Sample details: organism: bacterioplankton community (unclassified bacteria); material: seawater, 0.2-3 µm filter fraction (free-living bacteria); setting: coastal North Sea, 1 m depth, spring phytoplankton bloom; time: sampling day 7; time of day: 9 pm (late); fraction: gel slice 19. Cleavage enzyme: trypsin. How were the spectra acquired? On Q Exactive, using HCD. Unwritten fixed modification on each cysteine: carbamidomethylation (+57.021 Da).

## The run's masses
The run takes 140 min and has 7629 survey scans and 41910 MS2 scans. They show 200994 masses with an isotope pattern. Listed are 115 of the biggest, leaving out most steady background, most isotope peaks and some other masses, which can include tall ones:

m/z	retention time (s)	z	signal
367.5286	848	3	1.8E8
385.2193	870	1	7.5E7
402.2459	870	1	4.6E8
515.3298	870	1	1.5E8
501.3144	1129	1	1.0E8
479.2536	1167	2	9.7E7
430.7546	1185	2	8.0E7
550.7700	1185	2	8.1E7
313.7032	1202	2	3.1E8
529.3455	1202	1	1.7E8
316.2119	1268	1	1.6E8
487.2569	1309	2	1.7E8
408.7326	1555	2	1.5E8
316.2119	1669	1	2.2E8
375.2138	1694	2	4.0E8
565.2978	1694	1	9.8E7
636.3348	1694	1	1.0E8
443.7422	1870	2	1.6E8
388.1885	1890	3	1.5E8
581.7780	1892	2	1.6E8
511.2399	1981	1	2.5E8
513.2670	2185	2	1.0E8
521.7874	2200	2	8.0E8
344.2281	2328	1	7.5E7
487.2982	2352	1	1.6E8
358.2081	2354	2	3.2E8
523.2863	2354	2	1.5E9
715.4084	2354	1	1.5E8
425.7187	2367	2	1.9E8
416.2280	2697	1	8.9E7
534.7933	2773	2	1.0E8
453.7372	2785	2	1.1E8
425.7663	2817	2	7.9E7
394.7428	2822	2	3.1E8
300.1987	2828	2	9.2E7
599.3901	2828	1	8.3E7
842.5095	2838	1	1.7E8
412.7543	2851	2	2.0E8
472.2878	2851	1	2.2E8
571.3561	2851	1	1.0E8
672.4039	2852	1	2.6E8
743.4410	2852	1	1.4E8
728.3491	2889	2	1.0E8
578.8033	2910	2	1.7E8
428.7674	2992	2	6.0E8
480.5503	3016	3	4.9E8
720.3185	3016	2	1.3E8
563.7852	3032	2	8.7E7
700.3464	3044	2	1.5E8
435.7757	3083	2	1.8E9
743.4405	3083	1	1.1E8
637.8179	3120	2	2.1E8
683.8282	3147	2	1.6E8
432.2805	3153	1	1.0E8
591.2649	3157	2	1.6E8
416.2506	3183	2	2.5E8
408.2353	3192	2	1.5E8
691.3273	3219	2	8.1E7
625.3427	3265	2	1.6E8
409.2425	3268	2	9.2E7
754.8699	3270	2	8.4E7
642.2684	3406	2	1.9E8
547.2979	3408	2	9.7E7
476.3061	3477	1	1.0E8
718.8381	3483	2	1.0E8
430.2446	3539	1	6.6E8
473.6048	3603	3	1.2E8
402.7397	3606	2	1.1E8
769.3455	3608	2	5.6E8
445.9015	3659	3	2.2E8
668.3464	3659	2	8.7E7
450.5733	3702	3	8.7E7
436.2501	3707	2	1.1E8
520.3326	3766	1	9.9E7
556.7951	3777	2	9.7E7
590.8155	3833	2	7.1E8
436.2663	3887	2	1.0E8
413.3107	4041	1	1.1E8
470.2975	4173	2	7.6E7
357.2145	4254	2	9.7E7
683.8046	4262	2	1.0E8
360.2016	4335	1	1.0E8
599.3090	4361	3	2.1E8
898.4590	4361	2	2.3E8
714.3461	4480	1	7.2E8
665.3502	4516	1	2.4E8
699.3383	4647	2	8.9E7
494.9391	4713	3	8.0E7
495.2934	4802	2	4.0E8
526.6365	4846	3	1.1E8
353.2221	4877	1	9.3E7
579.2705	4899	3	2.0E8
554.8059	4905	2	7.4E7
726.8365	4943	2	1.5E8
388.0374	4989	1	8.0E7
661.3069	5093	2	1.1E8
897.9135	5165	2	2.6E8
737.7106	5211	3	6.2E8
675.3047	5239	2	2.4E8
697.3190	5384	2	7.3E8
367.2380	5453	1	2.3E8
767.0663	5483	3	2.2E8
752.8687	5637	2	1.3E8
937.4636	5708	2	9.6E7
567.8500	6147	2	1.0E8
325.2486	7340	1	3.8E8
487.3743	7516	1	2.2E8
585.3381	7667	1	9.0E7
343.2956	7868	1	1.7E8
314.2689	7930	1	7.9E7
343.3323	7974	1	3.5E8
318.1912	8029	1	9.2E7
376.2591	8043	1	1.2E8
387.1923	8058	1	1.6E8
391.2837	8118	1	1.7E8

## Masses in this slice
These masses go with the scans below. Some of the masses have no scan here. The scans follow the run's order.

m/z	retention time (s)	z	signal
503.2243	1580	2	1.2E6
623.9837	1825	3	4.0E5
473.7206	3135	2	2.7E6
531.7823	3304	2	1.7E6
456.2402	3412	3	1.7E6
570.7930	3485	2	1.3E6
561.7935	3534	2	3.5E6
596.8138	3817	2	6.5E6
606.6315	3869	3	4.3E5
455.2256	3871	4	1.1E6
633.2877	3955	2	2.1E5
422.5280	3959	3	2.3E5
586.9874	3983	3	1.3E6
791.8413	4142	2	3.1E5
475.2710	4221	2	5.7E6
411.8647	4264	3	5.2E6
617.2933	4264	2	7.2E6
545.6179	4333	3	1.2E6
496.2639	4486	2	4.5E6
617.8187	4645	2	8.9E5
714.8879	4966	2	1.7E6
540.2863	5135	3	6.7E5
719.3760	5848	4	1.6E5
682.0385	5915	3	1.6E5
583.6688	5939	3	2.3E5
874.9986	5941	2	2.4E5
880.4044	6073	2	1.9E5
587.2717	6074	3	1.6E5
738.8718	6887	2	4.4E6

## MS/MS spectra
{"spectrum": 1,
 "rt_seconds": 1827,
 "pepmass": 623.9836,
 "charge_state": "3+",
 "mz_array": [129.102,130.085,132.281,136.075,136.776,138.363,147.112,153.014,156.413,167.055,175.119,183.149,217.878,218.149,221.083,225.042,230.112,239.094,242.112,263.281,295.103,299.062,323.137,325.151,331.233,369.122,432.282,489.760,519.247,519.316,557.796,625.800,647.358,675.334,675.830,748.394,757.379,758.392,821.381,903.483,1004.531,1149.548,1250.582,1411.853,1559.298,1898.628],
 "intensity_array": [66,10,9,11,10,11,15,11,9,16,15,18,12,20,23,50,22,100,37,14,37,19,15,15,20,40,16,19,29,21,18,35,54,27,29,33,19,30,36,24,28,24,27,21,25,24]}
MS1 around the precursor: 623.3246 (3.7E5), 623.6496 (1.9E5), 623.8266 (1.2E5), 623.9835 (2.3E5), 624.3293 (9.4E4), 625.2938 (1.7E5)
Top hit: KVEYVTGDTQTKSDAAR at M+1 (99%)
Fragment matches:
| m/z | ion |
|---|---|
| 821.381 | y15^2+ |
| 625.800 | y12^2+ |
| 748.394 | y7 |
| 675.830 | y13^2+ isotope |
| 519.247 | y5 |
| 1250.582 | y12 |
| 675.334 | y13^2+ |
| 1149.548 | y11 |
| 175.119 | y1 |
| 136.075 | imm(Y) |

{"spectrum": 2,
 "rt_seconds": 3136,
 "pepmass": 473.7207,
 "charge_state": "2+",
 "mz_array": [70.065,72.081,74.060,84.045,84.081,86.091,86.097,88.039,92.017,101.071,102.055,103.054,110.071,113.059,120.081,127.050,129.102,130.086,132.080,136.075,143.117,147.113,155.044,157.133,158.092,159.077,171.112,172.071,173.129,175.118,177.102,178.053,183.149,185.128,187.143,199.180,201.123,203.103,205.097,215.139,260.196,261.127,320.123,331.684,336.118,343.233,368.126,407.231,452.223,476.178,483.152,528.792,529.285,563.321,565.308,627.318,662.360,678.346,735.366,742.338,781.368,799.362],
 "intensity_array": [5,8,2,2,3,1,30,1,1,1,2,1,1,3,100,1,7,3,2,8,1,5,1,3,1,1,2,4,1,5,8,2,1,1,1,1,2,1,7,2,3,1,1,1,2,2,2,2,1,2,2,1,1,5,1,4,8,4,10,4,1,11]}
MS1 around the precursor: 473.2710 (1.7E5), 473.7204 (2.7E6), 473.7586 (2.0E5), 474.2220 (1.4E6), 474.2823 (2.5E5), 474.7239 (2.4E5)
Top hit: FGDGYM[Oxidation]IK (99%)
Fragment matches:
| m/z | ion |
|---|---|
| 120.081 | imm(F) |
| 86.097 | imm(L/I) |
| 799.362 | y7 |
| 735.366 | y7-CH4SO |
| 177.102 | a2 |
| 136.075 | imm(Y) |
| 205.097 | b2 |
| 129.102 | y1-H2O |
| 147.113 | y1 |
| 742.338 | y6 |
| 627.318 | y5 |
| 678.346 | y6-CH4SO |
| 84.081 | imm(K-NH3) |
| 130.086 | y1-NH3 |
| 260.196 | y2 |
| 343.233 | y3-CH4SO |
| 368.126 | internal-GYM[Oxidation] |
| 407.231 | y3 |
| 483.152 | internal-DGYM[Oxidation] |
| 336.118 | internal-DGY |
| 320.123 | b3 |
| 88.039 | imm(D) |
| 261.127 | internal-M[Oxidation]I |

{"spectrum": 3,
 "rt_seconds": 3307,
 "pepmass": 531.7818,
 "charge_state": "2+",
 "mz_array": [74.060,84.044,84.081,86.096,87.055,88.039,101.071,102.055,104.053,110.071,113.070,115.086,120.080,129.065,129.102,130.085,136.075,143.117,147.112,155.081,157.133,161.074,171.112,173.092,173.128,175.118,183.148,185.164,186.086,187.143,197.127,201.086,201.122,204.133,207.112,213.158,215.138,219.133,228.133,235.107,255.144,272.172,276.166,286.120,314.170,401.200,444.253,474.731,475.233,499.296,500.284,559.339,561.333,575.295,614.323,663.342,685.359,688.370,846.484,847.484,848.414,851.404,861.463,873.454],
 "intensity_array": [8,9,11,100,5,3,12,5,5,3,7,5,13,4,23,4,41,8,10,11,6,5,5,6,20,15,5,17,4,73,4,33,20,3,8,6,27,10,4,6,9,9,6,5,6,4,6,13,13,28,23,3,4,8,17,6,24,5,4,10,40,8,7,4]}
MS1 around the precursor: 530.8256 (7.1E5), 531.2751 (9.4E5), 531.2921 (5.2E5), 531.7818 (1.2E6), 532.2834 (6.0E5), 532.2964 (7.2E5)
Top hit: TLYADGGIPR (99%)
Fragment matches:
| m/z | ion |
|---|---|
| 86.096 | imm(L/I) |
| 187.143 | a2 |
| 136.075 | imm(Y) |
| 848.414 | y8 |
| 499.296 | y5 |
| 215.138 | b2 |
| 685.359 | y7 |
| 614.323 | y6 |
| 175.118 | y1 |
| 255.144 | y2-NH3 |
| 272.172 | y2 |
| 143.117 | internal-GI-CO |
| 207.112 | internal-YA-CO |
| 74.060 | a1 |
| 235.107 | internal-YA |
| 171.112 | internal-GI |
| 197.127 | b2-H2O |
| 228.133 | internal-GGI |
| 88.039 | imm(D) |

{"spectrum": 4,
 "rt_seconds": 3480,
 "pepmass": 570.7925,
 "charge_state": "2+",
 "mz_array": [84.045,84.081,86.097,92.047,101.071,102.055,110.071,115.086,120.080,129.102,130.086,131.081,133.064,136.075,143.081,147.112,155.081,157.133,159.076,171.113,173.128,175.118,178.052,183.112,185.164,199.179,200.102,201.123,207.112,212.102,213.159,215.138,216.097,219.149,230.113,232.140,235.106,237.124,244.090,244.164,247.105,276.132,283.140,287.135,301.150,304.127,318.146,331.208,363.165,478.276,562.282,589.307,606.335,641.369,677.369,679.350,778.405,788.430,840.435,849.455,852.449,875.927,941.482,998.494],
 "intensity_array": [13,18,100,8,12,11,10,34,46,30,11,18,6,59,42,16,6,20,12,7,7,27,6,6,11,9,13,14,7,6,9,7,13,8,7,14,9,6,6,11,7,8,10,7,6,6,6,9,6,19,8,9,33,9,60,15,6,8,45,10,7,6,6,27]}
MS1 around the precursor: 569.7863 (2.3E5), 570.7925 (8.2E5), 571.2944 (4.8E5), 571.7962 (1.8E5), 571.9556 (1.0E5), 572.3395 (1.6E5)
Top hit: AAGTYAQFVGR (99%)
Fragment matches:
| m/z | ion |
|---|---|
| 677.369 | y6 |
| 136.075 | imm(Y) |
| 120.080 | imm(F) |
| 840.435 | y7 |
| 143.081 | b2 |
| 115.086 | a2 |
| 606.335 | y5 |
| 175.118 | y1 |
| 998.494 | y9 |
| 478.276 | y4 |
| 131.081 | internal-GT-CO |
| 232.140 | y2 |
| 84.045 | imm(Q-NH3) |
| 200.102 | b3 |
| 159.076 | internal-GT |
| 101.071 | imm(Q) |
| 283.140 | b4-H2O |
| 331.208 | y3 |
| 589.307 | y5-NH3 |
| 235.106 | internal-YA |
| 562.282 | precursor-NH3^2+ |
| 276.132 | internal-QF |
| 230.113 | internal-AGT |
| 207.112 | internal-YA-CO |
| 301.150 | b4 |
| 941.482 | y8 |
| 363.165 | internal-YAQ |
| 212.102 | internal-AGT-H2O |

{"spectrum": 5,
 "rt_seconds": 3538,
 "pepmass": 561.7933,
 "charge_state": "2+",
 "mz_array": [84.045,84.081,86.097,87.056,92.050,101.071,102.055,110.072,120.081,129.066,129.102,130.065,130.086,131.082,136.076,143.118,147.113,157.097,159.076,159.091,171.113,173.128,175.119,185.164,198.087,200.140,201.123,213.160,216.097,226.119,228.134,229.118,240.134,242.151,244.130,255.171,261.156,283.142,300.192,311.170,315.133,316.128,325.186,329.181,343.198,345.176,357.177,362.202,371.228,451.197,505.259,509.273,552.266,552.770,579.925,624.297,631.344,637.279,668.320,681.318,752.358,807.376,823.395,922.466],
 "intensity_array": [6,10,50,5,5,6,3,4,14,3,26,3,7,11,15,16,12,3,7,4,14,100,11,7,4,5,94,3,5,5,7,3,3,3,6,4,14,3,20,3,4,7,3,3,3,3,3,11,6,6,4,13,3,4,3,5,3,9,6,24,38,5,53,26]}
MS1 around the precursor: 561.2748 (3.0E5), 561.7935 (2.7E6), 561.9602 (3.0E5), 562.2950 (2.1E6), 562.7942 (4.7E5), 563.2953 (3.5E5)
Top hit: SLVAAGDFTNK (99%)
Fragment matches:
| m/z | ion |
|---|---|
| 173.128 | a2 |
| 201.123 | b2 |
| 823.395 | y8 |
| 86.097 | imm(L/I) |
| 752.358 | y7 |
| 129.102 | y1-H2O |
| 922.466 | y9 |
| 681.318 | y6 |
| 300.192 | b3 |
| 143.118 | internal-VA-CO |
| 261.156 | y2 |
| 171.113 | internal-VA |
| 120.081 | imm(F) |
| 509.273 | y4 |
| 147.113 | y1 |
| 362.202 | y3 |
| 84.081 | imm(K-NH3) |
| 185.164 | internal-LV-CO |
| 130.086 | y1-NH3 |
| 244.130 | y2-NH3 |
| 371.228 | b4 |
| 101.071 | internal-AG-CO |
| 87.056 | imm(N) |
| 624.297 | y5 |
| 216.097 | internal-TN |
| 198.087 | internal-TN-H2O |
| 345.176 | y3-NH3 |
| 213.160 | internal-LV |
| 242.151 | internal-VAA |
| 129.066 | internal-AG |

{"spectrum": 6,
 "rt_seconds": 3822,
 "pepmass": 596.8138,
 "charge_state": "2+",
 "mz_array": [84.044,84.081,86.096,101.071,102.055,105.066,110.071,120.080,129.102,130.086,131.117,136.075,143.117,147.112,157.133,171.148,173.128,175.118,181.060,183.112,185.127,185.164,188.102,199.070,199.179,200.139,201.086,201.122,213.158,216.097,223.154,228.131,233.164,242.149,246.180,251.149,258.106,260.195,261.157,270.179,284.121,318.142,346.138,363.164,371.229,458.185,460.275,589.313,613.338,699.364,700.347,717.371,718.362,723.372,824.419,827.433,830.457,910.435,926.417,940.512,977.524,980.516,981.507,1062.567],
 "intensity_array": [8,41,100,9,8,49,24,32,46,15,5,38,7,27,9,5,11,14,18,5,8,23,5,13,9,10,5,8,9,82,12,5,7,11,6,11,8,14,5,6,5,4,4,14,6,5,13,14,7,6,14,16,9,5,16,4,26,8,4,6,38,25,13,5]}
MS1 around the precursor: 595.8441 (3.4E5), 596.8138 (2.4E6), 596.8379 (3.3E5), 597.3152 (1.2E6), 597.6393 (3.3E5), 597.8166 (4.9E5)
Top hit: SQFLQEAEIK (99%)
Fragment matches:
| m/z | ion |
|---|---|
| 86.096 | imm(L/I) |
| 216.097 | b2 |
| 129.102 | y1-H2O |
| 84.081 | imm(K-NH3) |
| 977.524 | y8 |
| 120.080 | imm(F) |
| 147.112 | y1 |
| 830.457 | y7 |
| 717.371 | y6 |
| 130.086 | y1-NH3 |
| 363.164 | b3 |
| 700.347 | y6-NH3 |
| 260.195 | y2 |
| 589.313 | y5 |
| 460.275 | y4 |
| 199.070 | b2-NH3 |
| 242.149 | internal-LQ |
| 101.071 | imm(Q) |
| 84.044 | imm(E-H2O) |
| 258.106 | internal-QE |
| 102.055 | imm(E) |
| 233.164 | internal-FL-CO |
| 371.229 | y3-H2O |
| 699.364 | y6-H2O |
| 458.185 | internal-QEAE |
| 261.157 | internal-FL |
| 201.086 | internal-EA |
| 188.102 | a2 |
| 346.138 | b3-NH3 |

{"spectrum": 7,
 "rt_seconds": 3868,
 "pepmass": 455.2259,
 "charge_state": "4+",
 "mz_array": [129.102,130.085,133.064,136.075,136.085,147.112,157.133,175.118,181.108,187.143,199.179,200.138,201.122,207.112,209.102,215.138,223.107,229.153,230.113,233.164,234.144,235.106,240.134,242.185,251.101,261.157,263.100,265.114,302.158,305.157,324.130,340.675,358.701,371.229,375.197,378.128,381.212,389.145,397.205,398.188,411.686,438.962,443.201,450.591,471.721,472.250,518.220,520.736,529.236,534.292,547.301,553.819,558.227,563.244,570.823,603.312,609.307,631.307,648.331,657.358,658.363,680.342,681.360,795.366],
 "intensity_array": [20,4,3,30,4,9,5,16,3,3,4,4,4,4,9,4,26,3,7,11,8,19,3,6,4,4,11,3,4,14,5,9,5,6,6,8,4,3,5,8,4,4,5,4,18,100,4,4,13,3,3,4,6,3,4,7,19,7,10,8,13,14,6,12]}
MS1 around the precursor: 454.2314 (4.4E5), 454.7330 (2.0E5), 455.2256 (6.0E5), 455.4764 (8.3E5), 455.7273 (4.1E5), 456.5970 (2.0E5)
Top hit: LKEYNIDFDAHPAER (99%)
Fragment matches:
| m/z | ion |
|---|---|
| 472.250 | y4 |
| 136.075 | imm(Y) |
| 235.106 | internal-DF-CO |
| 609.307 | y5 |
| 471.721 | y8^2+ |
| 175.118 | y1 |
| 680.342 | y6 |
| 305.157 | y5^2+ |
| 529.236 | y9^2+ |
| 795.366 | y7 |
| 263.100 | internal-DF |
| 648.331 | b5 |
| 209.102 | internal-AH |
| 340.675 | y6^2+ |
| 398.188 | y7^2+ |
| 378.128 | internal-DFD |
| 631.307 | b5-NH3 |
| 242.185 | b2 |
| 371.229 | b3 |
| 375.197 | y3 |
| 324.130 | internal-DAH |
| 381.212 | b6^2+ |
| 534.292 | b4 |
| 181.108 | internal-AH-CO |

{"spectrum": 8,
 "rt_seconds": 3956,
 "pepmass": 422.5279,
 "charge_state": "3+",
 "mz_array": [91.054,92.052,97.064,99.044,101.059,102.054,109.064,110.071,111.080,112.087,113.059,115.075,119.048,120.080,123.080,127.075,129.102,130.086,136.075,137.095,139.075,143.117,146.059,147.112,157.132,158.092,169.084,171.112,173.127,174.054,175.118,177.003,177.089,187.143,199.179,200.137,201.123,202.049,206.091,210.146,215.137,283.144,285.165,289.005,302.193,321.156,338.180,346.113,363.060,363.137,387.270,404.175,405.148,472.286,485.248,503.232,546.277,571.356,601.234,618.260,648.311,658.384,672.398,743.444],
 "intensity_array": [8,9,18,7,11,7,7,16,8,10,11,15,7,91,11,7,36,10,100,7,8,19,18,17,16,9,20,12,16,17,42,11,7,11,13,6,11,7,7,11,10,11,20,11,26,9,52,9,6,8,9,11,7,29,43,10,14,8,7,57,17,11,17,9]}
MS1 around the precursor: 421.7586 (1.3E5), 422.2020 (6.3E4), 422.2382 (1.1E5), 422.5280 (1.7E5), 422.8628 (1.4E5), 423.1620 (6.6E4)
Top hit: RQW[Dioxidation]DYFYR (90%)
Fragment matches:
| m/z | ion |
|---|---|
| 136.075 | imm(Y) |
| 120.080 | imm(F) |
| 618.260 | b4 |
| 338.180 | y2 |
| 485.248 | y3 |
| 175.118 | y1 |
| 285.165 | b2 |
| 648.311 | y4 |
| 503.232 | b3 |
| 112.087 | imm(R-NH3) |
| 158.092 | y1-NH3 |
| 321.156 | y2-NH3 |
| 601.234 | b4-NH3 |

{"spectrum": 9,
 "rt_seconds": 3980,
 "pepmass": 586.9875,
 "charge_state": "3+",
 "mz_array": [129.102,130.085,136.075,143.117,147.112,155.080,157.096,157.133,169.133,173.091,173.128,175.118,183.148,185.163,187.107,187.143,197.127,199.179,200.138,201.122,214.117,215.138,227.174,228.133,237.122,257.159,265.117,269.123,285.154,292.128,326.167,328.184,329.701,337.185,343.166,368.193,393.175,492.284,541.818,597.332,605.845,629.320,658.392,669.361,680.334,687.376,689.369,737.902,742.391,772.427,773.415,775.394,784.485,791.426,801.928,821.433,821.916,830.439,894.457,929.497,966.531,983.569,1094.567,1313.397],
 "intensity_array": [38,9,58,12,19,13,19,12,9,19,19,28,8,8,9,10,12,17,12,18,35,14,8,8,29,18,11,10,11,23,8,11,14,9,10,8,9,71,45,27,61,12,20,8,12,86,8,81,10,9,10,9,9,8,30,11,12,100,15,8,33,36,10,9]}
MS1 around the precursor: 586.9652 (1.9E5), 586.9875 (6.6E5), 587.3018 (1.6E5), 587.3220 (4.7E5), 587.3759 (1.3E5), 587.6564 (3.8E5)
Top hit: VGGATYQVPVEVR[Methyl]AE[Methyl]R (75%); VGGATYQVPVE[Methyl]VRAE[Methyl]R (5%)
Fragment matches, assuming the first:
| m/z | ion |
|---|---|
| 830.439 | y15^2+ |
| 687.376 | y11^2+ |
| 737.902 | y12^2+ |
| 492.284 | y8^2+ |
| 605.845 | y10^2+ |
| 136.075 | imm(Y) |
| 541.818 | y9^2+ |
| 129.102 | a2 |
| 983.569 | y8 |
| 214.117 | b3 |
| 966.531 | y8-NH3 |
| 801.928 | y14^2+ |
| 237.122 | internal-TY-CO |
| 175.118 | y1 |
| 597.332 | y10-NH3^2+ |
| 292.128 | internal-YQ |
| 658.392 | y5 |
| 157.096 | b2 |
| 173.091 | internal-AT |
| 257.159 | a4 |
| 329.701 | y5^2+ |
| 155.080 | internal-AT-H2O |
| 200.138 | internal-QV-CO |
| 821.916 | y15-NH3^2+ |
| 197.127 | internal-VP |
| 285.154 | b4 |
| 328.184 | internal-VEV |
| 821.433 | y15-H2O^2+ |
| 265.117 | internal-TY |
| 773.415 | y13^2+ |
| 169.133 | internal-VP-CO |
| 393.175 | internal-TYQ |
| 368.193 | b5-H2O |
| 228.133 | internal-QV |
| 326.167 | internal-PVE |

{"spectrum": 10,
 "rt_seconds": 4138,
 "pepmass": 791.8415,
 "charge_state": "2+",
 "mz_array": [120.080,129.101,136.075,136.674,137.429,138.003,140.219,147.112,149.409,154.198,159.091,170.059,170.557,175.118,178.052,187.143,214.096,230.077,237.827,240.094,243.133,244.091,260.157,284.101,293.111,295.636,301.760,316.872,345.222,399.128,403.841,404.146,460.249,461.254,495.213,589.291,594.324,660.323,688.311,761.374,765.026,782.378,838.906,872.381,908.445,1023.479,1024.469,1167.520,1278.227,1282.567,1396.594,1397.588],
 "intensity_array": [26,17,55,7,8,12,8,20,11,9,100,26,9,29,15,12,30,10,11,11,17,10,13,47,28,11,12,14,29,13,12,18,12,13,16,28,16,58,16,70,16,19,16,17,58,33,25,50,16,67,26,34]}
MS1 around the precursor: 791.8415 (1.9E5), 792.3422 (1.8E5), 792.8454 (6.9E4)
Top hit: WNDGSDFTAEDVAR (99%)
Fragment matches:
| m/z | ion |
|---|---|
| 159.091 | imm(W) |
| 761.374 | y7 |
| 660.323 | y6 |
| 908.445 | y8 |
| 1167.520 | y11 |
| 284.101 | b2-NH3 |
| 1397.588 | y13 isotope |
| 175.118 | y1 |
| 345.222 | y3 |
| 589.291 | y5 |
| 120.080 | imm(F) |
| 1396.594 | y13 |
| 399.128 | b3-NH3 |
| 460.249 | y4 |
| 230.077 | internal-ND |

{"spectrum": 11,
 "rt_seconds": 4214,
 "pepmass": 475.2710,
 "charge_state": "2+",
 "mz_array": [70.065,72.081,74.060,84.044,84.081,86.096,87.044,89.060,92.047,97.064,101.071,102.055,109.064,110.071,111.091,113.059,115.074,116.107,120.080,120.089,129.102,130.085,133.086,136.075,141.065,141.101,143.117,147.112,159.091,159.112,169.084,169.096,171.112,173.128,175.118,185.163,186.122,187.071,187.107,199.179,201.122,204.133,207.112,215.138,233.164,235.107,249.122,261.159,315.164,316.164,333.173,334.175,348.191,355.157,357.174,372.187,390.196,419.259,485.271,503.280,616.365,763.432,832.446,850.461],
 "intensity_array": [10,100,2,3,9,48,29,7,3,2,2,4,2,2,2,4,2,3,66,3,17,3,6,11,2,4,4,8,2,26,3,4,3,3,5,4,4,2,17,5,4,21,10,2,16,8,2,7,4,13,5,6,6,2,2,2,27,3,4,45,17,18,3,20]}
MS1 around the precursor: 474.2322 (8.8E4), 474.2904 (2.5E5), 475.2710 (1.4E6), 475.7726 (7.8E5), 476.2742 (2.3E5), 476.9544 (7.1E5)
Top hit: unassigned

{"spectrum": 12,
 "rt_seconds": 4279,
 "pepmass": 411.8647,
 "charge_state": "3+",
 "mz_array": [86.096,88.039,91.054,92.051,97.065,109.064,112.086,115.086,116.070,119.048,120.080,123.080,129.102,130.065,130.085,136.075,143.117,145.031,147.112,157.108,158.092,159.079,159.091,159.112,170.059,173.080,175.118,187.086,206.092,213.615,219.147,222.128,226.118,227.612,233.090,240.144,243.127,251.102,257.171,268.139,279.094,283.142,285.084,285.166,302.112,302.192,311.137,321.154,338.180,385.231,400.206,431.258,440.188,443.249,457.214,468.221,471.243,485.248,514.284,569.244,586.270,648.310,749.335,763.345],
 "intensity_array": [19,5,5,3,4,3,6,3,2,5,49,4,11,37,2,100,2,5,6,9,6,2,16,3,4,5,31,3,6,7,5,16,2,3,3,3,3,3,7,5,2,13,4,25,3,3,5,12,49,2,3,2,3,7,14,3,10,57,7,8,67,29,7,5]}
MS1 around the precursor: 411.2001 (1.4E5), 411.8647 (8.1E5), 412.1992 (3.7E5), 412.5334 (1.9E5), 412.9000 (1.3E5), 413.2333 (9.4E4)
Relative to scan 8, this peptide measures about 31.99 Da lighter. The peaks in common include that scan's b2, y1, y2, y3 and y4. Moved by the same mass: that scan's b3 to 471.243, b4 to 586.270.
Top hit: RQWDYFYR (99%)
Fragment matches:
| m/z | ion |
|---|---|
| 136.075 | imm(Y) |
| 586.270 | b4 |
| 485.248 | y3 |
| 120.080 | imm(F) |
| 338.180 | y2 |
| 175.118 | y1 |
| 648.310 | y4 |
| 285.166 | b2 |
| 159.091 | imm(W) |
| 283.142 | internal-YF-CO |
| 321.154 | y2-NH3 |
| 471.243 | b3 |
| 157.108 | y1-H2O |
| 569.244 | b4-NH3 |
| 749.335 | b5 |
| 443.249 | a3 |
| 257.171 | a2 |
| 158.092 | y1-NH3 |
| 112.086 | imm(R-NH3) |
| 88.039 | imm(D) |
| 268.139 | b2-NH3 |
| 311.137 | internal-YF |
| 468.221 | y3-NH3 |
| 440.188 | b6-NH3^2+ |
| 243.127 | y3^2+ |
| 227.612 | b3-NH3^2+ |
| 302.112 | internal-WD |
| 251.102 | internal-DY-CO |
| 279.094 | internal-DY |

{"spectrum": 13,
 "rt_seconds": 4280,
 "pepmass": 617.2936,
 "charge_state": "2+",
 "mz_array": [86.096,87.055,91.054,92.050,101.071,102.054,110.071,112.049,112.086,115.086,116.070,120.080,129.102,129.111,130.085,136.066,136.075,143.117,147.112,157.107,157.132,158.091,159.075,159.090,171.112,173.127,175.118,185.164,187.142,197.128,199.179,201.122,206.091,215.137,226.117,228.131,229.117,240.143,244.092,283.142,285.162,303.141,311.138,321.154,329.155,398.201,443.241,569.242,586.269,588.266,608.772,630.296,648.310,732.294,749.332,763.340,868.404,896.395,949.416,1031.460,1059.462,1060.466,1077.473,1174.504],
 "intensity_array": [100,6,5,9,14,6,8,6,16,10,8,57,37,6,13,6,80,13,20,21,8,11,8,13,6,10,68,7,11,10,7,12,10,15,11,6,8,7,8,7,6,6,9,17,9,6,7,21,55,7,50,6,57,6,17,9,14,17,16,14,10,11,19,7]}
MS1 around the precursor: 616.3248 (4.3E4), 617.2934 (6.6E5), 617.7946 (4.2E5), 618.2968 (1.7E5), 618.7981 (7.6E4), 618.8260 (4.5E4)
Same neutral mass as scan 12, at another charge and at about the same time. Recurring here: scan 12's b2, b4, b5, y1 and y4.
Top hit: RQWDYFYR (99%)
Fragment matches:
| m/z | ion |
|---|---|
| 136.075 | imm(Y) |
| 175.118 | y1 |
| 120.080 | imm(F) |
| 648.310 | y4 |
| 586.269 | b4 |
| 608.772 | precursor-NH3^2+ |
| 569.242 | b4-NH3 |
| 157.107 | y1-H2O |
| 1077.473 | y7 |
| 749.332 | b5 |
| 321.154 | y2-NH3 |
| 896.395 | b6 |
| 112.086 | imm(R-NH3) |
| 949.416 | y6 |
| 1031.460 | a7 |
| 868.404 | a6 |
| 101.071 | imm(Q) |
| 159.090 | imm(W) |
| 158.091 | y1-NH3 |
| 1060.466 | b7 isotope |
| 1059.462 | b7 |
| 311.138 | internal-YF |
| 763.340 | y5 |
| 283.142 | internal-YF-CO |
| 285.162 | b2 |
| 129.111 | a1 |
| 630.296 | y4-H2O |

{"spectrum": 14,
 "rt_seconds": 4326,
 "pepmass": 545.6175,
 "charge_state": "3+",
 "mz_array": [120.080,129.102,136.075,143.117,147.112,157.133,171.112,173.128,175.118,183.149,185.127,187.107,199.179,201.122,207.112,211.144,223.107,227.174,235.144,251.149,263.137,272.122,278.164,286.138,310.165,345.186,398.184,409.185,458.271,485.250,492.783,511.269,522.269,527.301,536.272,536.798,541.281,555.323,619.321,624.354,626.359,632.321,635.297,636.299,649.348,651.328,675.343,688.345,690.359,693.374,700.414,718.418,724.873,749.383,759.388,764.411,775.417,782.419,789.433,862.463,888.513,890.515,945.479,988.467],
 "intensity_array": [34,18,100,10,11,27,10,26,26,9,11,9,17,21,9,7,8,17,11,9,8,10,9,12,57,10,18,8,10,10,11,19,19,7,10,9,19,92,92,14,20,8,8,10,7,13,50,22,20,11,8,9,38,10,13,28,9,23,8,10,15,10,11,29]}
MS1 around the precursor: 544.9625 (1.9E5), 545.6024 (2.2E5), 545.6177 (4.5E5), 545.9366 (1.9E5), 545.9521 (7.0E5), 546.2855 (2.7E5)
Top hit: LHM[Oxidation]LISAYAPLM[Oxidation]SR (99%)
Fragment matches:
| m/z | ion |
|---|---|
| 136.075 | imm(Y) |
| 619.321 | y5 |
| 555.323 | y5-CH4SO |
| 310.165 | y5^2+ |
| 764.411 | b7-H2O |
| 175.118 | y1 |
| 782.419 | b7 |
| 690.359 | y6 |
| 626.359 | y6-CH4SO |
| 511.269 | b4 |
| 522.269 | y4 |
| 398.184 | b3 |
| 624.354 | b5 |
| 945.479 | b8 |
| 693.374 | b6-H2O |
| 458.271 | y4-CH4SO |
| 345.186 | y3-CH4SO |
| 278.164 | y5-CH4SO^2+ |
| 251.149 | b2 |
| 718.418 | b7-CH4SO |
| 409.185 | y3 |

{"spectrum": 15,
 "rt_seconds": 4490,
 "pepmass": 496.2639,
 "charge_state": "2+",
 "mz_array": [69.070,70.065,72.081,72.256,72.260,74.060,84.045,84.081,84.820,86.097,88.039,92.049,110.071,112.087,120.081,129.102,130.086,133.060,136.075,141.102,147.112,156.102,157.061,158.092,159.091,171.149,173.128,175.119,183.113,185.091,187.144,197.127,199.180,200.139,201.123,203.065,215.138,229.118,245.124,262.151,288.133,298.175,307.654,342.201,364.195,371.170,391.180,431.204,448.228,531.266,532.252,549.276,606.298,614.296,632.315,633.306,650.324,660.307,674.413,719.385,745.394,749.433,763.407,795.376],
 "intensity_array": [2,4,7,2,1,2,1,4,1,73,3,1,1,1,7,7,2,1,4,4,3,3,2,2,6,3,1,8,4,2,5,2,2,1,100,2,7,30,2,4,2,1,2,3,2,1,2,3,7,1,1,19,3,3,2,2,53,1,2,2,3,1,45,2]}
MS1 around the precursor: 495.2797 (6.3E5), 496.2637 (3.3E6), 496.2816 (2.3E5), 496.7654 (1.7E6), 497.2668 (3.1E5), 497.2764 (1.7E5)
Top hit: unassigned

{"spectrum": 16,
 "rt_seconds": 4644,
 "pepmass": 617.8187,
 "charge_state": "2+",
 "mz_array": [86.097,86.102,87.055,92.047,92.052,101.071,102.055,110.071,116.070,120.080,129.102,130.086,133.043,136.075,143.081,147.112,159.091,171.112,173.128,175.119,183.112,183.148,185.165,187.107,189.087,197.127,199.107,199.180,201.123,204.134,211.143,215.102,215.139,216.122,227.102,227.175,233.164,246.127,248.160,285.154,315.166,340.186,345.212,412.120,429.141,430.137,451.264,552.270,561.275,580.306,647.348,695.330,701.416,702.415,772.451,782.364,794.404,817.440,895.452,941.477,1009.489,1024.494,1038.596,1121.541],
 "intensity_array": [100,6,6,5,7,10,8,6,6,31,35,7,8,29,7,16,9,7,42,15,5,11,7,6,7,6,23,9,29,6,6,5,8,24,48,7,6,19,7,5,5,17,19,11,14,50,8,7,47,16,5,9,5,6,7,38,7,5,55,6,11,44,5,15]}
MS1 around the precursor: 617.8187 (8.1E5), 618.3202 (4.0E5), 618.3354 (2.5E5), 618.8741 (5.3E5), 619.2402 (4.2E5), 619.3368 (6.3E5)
Top hit: IPEISDELYR (99%)
Fragment matches:
| m/z | ion |
|---|---|
| 86.097 | imm(L/I) |
| 895.452 | y7 |
| 227.102 | internal-PE |
| 561.275 | y9^2+ |
| 1024.494 | y8 |
| 173.128 | internal-IS-CO |
| 782.364 | y6 |
| 136.075 | imm(Y) |
| 201.123 | internal-IS |
| 199.107 | internal-PE-CO |
| 340.186 | b3 |
| 580.306 | y4 |
| 175.119 | y1 |
| 1121.541 | y9 |
| 183.148 | a2 |
| 695.330 | y5 |
| 451.264 | y3 |
| 102.055 | imm(E) |
| 552.270 | y9-H2O^2+ |
| 211.143 | b2 |
| 183.112 | internal-IS-H2O |

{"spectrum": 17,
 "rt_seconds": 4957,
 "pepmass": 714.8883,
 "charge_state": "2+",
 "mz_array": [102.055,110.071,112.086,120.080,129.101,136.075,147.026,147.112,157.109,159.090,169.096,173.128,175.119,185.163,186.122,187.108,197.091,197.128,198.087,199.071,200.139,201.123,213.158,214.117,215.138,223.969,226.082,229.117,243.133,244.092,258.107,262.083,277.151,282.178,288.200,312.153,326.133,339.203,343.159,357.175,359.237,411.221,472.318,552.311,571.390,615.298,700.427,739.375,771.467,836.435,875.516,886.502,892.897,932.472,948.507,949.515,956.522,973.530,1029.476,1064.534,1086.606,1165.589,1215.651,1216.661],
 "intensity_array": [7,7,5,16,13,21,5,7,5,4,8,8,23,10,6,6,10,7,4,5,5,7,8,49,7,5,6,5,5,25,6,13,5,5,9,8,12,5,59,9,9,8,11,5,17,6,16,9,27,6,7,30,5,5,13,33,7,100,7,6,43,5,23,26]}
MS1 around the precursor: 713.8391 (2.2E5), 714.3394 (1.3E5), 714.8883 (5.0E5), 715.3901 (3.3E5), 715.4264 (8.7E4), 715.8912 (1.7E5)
Top hit: VNELSDAEVLAIR (99%)
Fragment matches:
| m/z | ion |
|---|---|
| 973.530 | y9 |
| 343.159 | b3 |
| 214.117 | b2 |
| 1086.606 | y10 |
| 886.502 | y8 |
| 771.467 | y7 |
| 1216.661 | y11 isotope |
| 244.092 | internal-NE |
| 175.119 | y1 |
| 1215.651 | y11 |
| 571.390 | y5 |
| 700.427 | y6 |
| 326.133 | b3-NH3 |
| 472.318 | y4 |
| 185.163 | internal-VL-CO |
| 197.091 | b2-NH3 |
| 357.175 | internal-NEL |
| 359.237 | y3 |
| 288.200 | y2 |
| 213.158 | internal-VL |
| 173.128 | internal-LS-CO |
| 215.138 | internal-EL-CO |
| 102.055 | imm(E) |
| 201.123 | internal-LS |
| 186.122 | a2 |
| 226.082 | internal-NE-H2O |
| 157.109 | y1-H2O |
| 229.117 | internal-EV |
| 112.086 | imm(R-NH3) |
| 243.133 | internal-EL |

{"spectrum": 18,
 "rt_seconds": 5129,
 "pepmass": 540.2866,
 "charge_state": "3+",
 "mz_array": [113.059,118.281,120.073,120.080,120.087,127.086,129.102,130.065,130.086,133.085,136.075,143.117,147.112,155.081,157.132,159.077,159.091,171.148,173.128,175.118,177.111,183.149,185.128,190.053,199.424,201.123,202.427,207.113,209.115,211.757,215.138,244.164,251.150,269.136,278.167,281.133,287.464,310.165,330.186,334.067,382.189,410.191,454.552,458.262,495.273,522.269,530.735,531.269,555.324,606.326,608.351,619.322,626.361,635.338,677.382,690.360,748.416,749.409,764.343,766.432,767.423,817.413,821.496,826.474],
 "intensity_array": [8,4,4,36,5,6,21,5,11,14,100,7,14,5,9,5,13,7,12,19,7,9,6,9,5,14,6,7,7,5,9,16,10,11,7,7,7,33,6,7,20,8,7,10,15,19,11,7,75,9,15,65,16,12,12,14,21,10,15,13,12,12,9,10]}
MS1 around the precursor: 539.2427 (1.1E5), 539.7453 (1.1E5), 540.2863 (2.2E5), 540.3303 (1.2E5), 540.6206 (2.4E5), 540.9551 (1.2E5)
Against scan 14, the neutral mass is about 15.99 Da lighter. Shared peaks include that scan's b2, y1, y4, y5, y5^2+ and y6. Shifted by that mass: scan 14's b3 to 382.189, b4 to 495.273, b5 to 608.351, b7 to 766.432.
Top hit: LHMLISAYAPLM[Oxidation]SR (99%)
Fragment matches:
| m/z | ion |
|---|---|
| 136.075 | imm(Y) |
| 555.324 | y5-CH4SO |
| 619.322 | y5 |
| 310.165 | y5^2+ |
| 748.416 | b7-H2O |
| 382.189 | b3 |
| 175.118 | y1 |
| 522.269 | y4 |
| 626.361 | y6-CH4SO |
| 608.351 | b5 |
| 495.273 | b4 |
| 690.360 | y6 |
| 766.432 | b7 |
| 677.382 | b6-H2O |
| 251.150 | b2 |
| 278.167 | y5-CH4SO^2+ |

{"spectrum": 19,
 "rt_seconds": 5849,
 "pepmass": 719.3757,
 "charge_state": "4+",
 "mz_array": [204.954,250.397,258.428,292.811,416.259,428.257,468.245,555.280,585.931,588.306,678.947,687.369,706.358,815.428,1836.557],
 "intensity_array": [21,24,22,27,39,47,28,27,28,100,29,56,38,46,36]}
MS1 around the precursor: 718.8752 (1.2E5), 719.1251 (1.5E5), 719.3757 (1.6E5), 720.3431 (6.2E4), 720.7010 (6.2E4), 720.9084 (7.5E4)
Top hit: DQIKNFGREAEVSEVGQVLSVGDGIAR at M+1 (60%)
Fragment matches:
| m/z | ion |
|---|---|
| 588.306 | y6 |
| 687.369 | y7 |
| 416.259 | y4 |
| 468.245 | b4-NH3 |

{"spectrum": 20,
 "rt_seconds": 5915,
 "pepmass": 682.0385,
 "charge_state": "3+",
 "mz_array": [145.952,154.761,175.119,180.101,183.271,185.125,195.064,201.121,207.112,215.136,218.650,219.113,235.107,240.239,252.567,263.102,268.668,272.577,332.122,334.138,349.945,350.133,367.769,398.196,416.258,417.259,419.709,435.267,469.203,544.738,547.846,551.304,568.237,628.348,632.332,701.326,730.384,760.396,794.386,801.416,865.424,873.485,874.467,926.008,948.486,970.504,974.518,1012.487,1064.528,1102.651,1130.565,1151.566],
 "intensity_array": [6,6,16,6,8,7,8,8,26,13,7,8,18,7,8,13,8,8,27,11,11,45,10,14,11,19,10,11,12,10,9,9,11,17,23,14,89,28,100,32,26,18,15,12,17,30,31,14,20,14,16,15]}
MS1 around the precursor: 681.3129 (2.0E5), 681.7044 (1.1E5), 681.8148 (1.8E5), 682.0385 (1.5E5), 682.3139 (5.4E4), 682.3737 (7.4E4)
Top hit: RFLPNLNDVTLQSEALGR at M+1 (99%)
Fragment matches:
| m/z | ion |
|---|---|
| 974.518 | y9 |
| 970.504 | b8 |
| 760.396 | y7 |
| 632.332 | y6 |
| 417.259 | b3 |
| 873.485 | y8 |
| 628.348 | b5 |
| 175.119 | y1 |
| 416.258 | y4 |

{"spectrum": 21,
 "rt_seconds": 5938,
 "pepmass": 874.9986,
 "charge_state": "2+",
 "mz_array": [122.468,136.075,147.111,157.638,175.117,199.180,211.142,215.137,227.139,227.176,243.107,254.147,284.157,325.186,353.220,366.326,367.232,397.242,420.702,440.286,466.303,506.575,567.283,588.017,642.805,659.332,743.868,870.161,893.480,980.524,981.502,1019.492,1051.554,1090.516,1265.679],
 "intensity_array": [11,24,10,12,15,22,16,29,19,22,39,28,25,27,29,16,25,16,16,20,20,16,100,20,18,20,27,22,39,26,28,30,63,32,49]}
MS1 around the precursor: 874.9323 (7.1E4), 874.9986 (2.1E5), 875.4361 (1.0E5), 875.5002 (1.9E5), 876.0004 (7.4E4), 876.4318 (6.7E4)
Top hit: LLGTVTIASGGVLPNIHS (90%)
Fragment matches:
| m/z | ion |
|---|---|
| 567.283 | y5 |
| 1051.554 | y11 |
| 1265.679 | y13 |
| 893.480 | y9 |
| 243.107 | y2 |
| 215.137 | internal-TI |
| 325.186 | internal-LPN |
| 980.524 | y10 |
| 367.232 | b4-H2O |
| 199.180 | a2 |
| 227.176 | b2 |
| 466.303 | b5-H2O |
| 211.142 | internal-LP |

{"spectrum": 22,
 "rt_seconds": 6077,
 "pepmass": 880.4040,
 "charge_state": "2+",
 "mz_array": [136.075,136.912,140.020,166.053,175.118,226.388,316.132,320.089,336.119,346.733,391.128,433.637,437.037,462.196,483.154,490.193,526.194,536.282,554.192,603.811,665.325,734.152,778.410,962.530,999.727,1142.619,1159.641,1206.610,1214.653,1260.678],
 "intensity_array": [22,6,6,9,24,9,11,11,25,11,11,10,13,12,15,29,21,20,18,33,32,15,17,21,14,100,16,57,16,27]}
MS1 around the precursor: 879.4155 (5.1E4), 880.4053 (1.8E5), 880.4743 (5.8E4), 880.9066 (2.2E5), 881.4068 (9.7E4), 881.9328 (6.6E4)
Top hit: YGDM[Oxidation]APM[Oxidation]AIIEFVDR (99%)
Fragment matches:
| m/z | ion |
|---|---|
| 1142.619 | y10-CH4SO |
| 1206.610 | y10 |
| 603.811 | y10^2+ |
| 665.325 | y5 |
| 490.193 | b5-CH4SO |
| 336.119 | b3 |
| 175.118 | y1 |
| 136.075 | imm(Y) |
| 962.530 | y8 |
| 526.194 | a5 |
| 536.282 | y4 |
| 554.192 | b5 |
| 778.410 | y6 |
| 483.154 | b4 |
| 391.128 | internal-GDM[Oxidation]A |
| 316.132 | internal-M[Oxidation]AP |
| 320.089 | internal-GDM[Oxidation] |

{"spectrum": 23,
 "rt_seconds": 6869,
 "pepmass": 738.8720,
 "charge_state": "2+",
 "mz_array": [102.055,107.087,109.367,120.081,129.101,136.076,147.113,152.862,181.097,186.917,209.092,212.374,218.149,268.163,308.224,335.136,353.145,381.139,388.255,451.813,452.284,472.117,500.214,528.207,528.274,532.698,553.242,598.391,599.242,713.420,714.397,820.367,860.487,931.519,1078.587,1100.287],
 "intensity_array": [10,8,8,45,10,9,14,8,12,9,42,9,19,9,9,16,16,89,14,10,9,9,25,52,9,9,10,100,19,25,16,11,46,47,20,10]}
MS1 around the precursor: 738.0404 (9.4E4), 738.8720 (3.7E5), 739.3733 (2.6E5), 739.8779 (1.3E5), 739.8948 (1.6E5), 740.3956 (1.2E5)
Top hit: EPGDFAFDPLGLAK (99%)
Fragment matches:
| m/z | ion |
|---|---|
| 598.391 | y6 |
| 381.139 | b4-H2O |
| 528.207 | b5-H2O |
| 931.519 | y9 |
| 860.487 | y8 |
| 120.081 | imm(F) |
| 209.092 | b2-H2O |
| 713.420 | y7 |
| 1078.587 | y10 |
| 218.149 | y2 |
| 599.242 | b6-H2O |
| 388.255 | y4 |
| 147.113 | y1 |
| 129.101 | y1-H2O |
| 102.055 | a1 |
| 268.163 | internal-PLG |
| 452.284 | internal-PLGLA |

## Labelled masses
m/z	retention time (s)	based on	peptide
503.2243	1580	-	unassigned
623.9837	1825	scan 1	KVEYVTGDTQTKSDAAR at M+1
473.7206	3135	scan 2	FGDGYM[Oxidation]IK
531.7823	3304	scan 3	TLYADGGIPR
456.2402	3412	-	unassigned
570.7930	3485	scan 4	AAGTYAQFVGR
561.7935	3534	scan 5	SLVAAGDFTNK
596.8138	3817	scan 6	SQFLQEAEIK
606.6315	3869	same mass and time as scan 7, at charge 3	LKEYNIDFDAHPAER
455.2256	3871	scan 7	LKEYNIDFDAHPAER
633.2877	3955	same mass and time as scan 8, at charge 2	RQW[Dioxidation]DYFYR
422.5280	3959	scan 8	RQW[Dioxidation]DYFYR
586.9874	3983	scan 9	VGGATYQVPVEVR[Methyl]AE[Methyl]R (site uncertain)
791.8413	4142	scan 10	WNDGSDFTAEDVAR
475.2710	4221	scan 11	unassigned
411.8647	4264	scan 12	RQWDYFYR
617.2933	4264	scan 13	RQWDYFYR
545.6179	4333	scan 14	LHM[Oxidation]LISAYAPLM[Oxidation]SR
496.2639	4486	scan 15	unassigned
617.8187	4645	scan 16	IPEISDELYR
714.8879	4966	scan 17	VNELSDAEVLAIR
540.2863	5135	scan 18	LHMLISAYAPLM[Oxidation]SR
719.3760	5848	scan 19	DQIKNFGREAEVSEVGQVLSVGDGIAR at M+1 (uncertain)
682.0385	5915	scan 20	RFLPNLNDVTLQSEALGR at M+1
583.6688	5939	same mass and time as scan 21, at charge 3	LLGTVTIASGGVLPNIHS
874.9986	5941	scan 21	LLGTVTIASGGVLPNIHS
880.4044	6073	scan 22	YGDM[Oxidation]APM[Oxidation]AIIEFVDR
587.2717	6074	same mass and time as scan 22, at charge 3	YGDM[Oxidation]APM[Oxidation]AIIEFVDR
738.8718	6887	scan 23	EPGDFAFDPLGLAK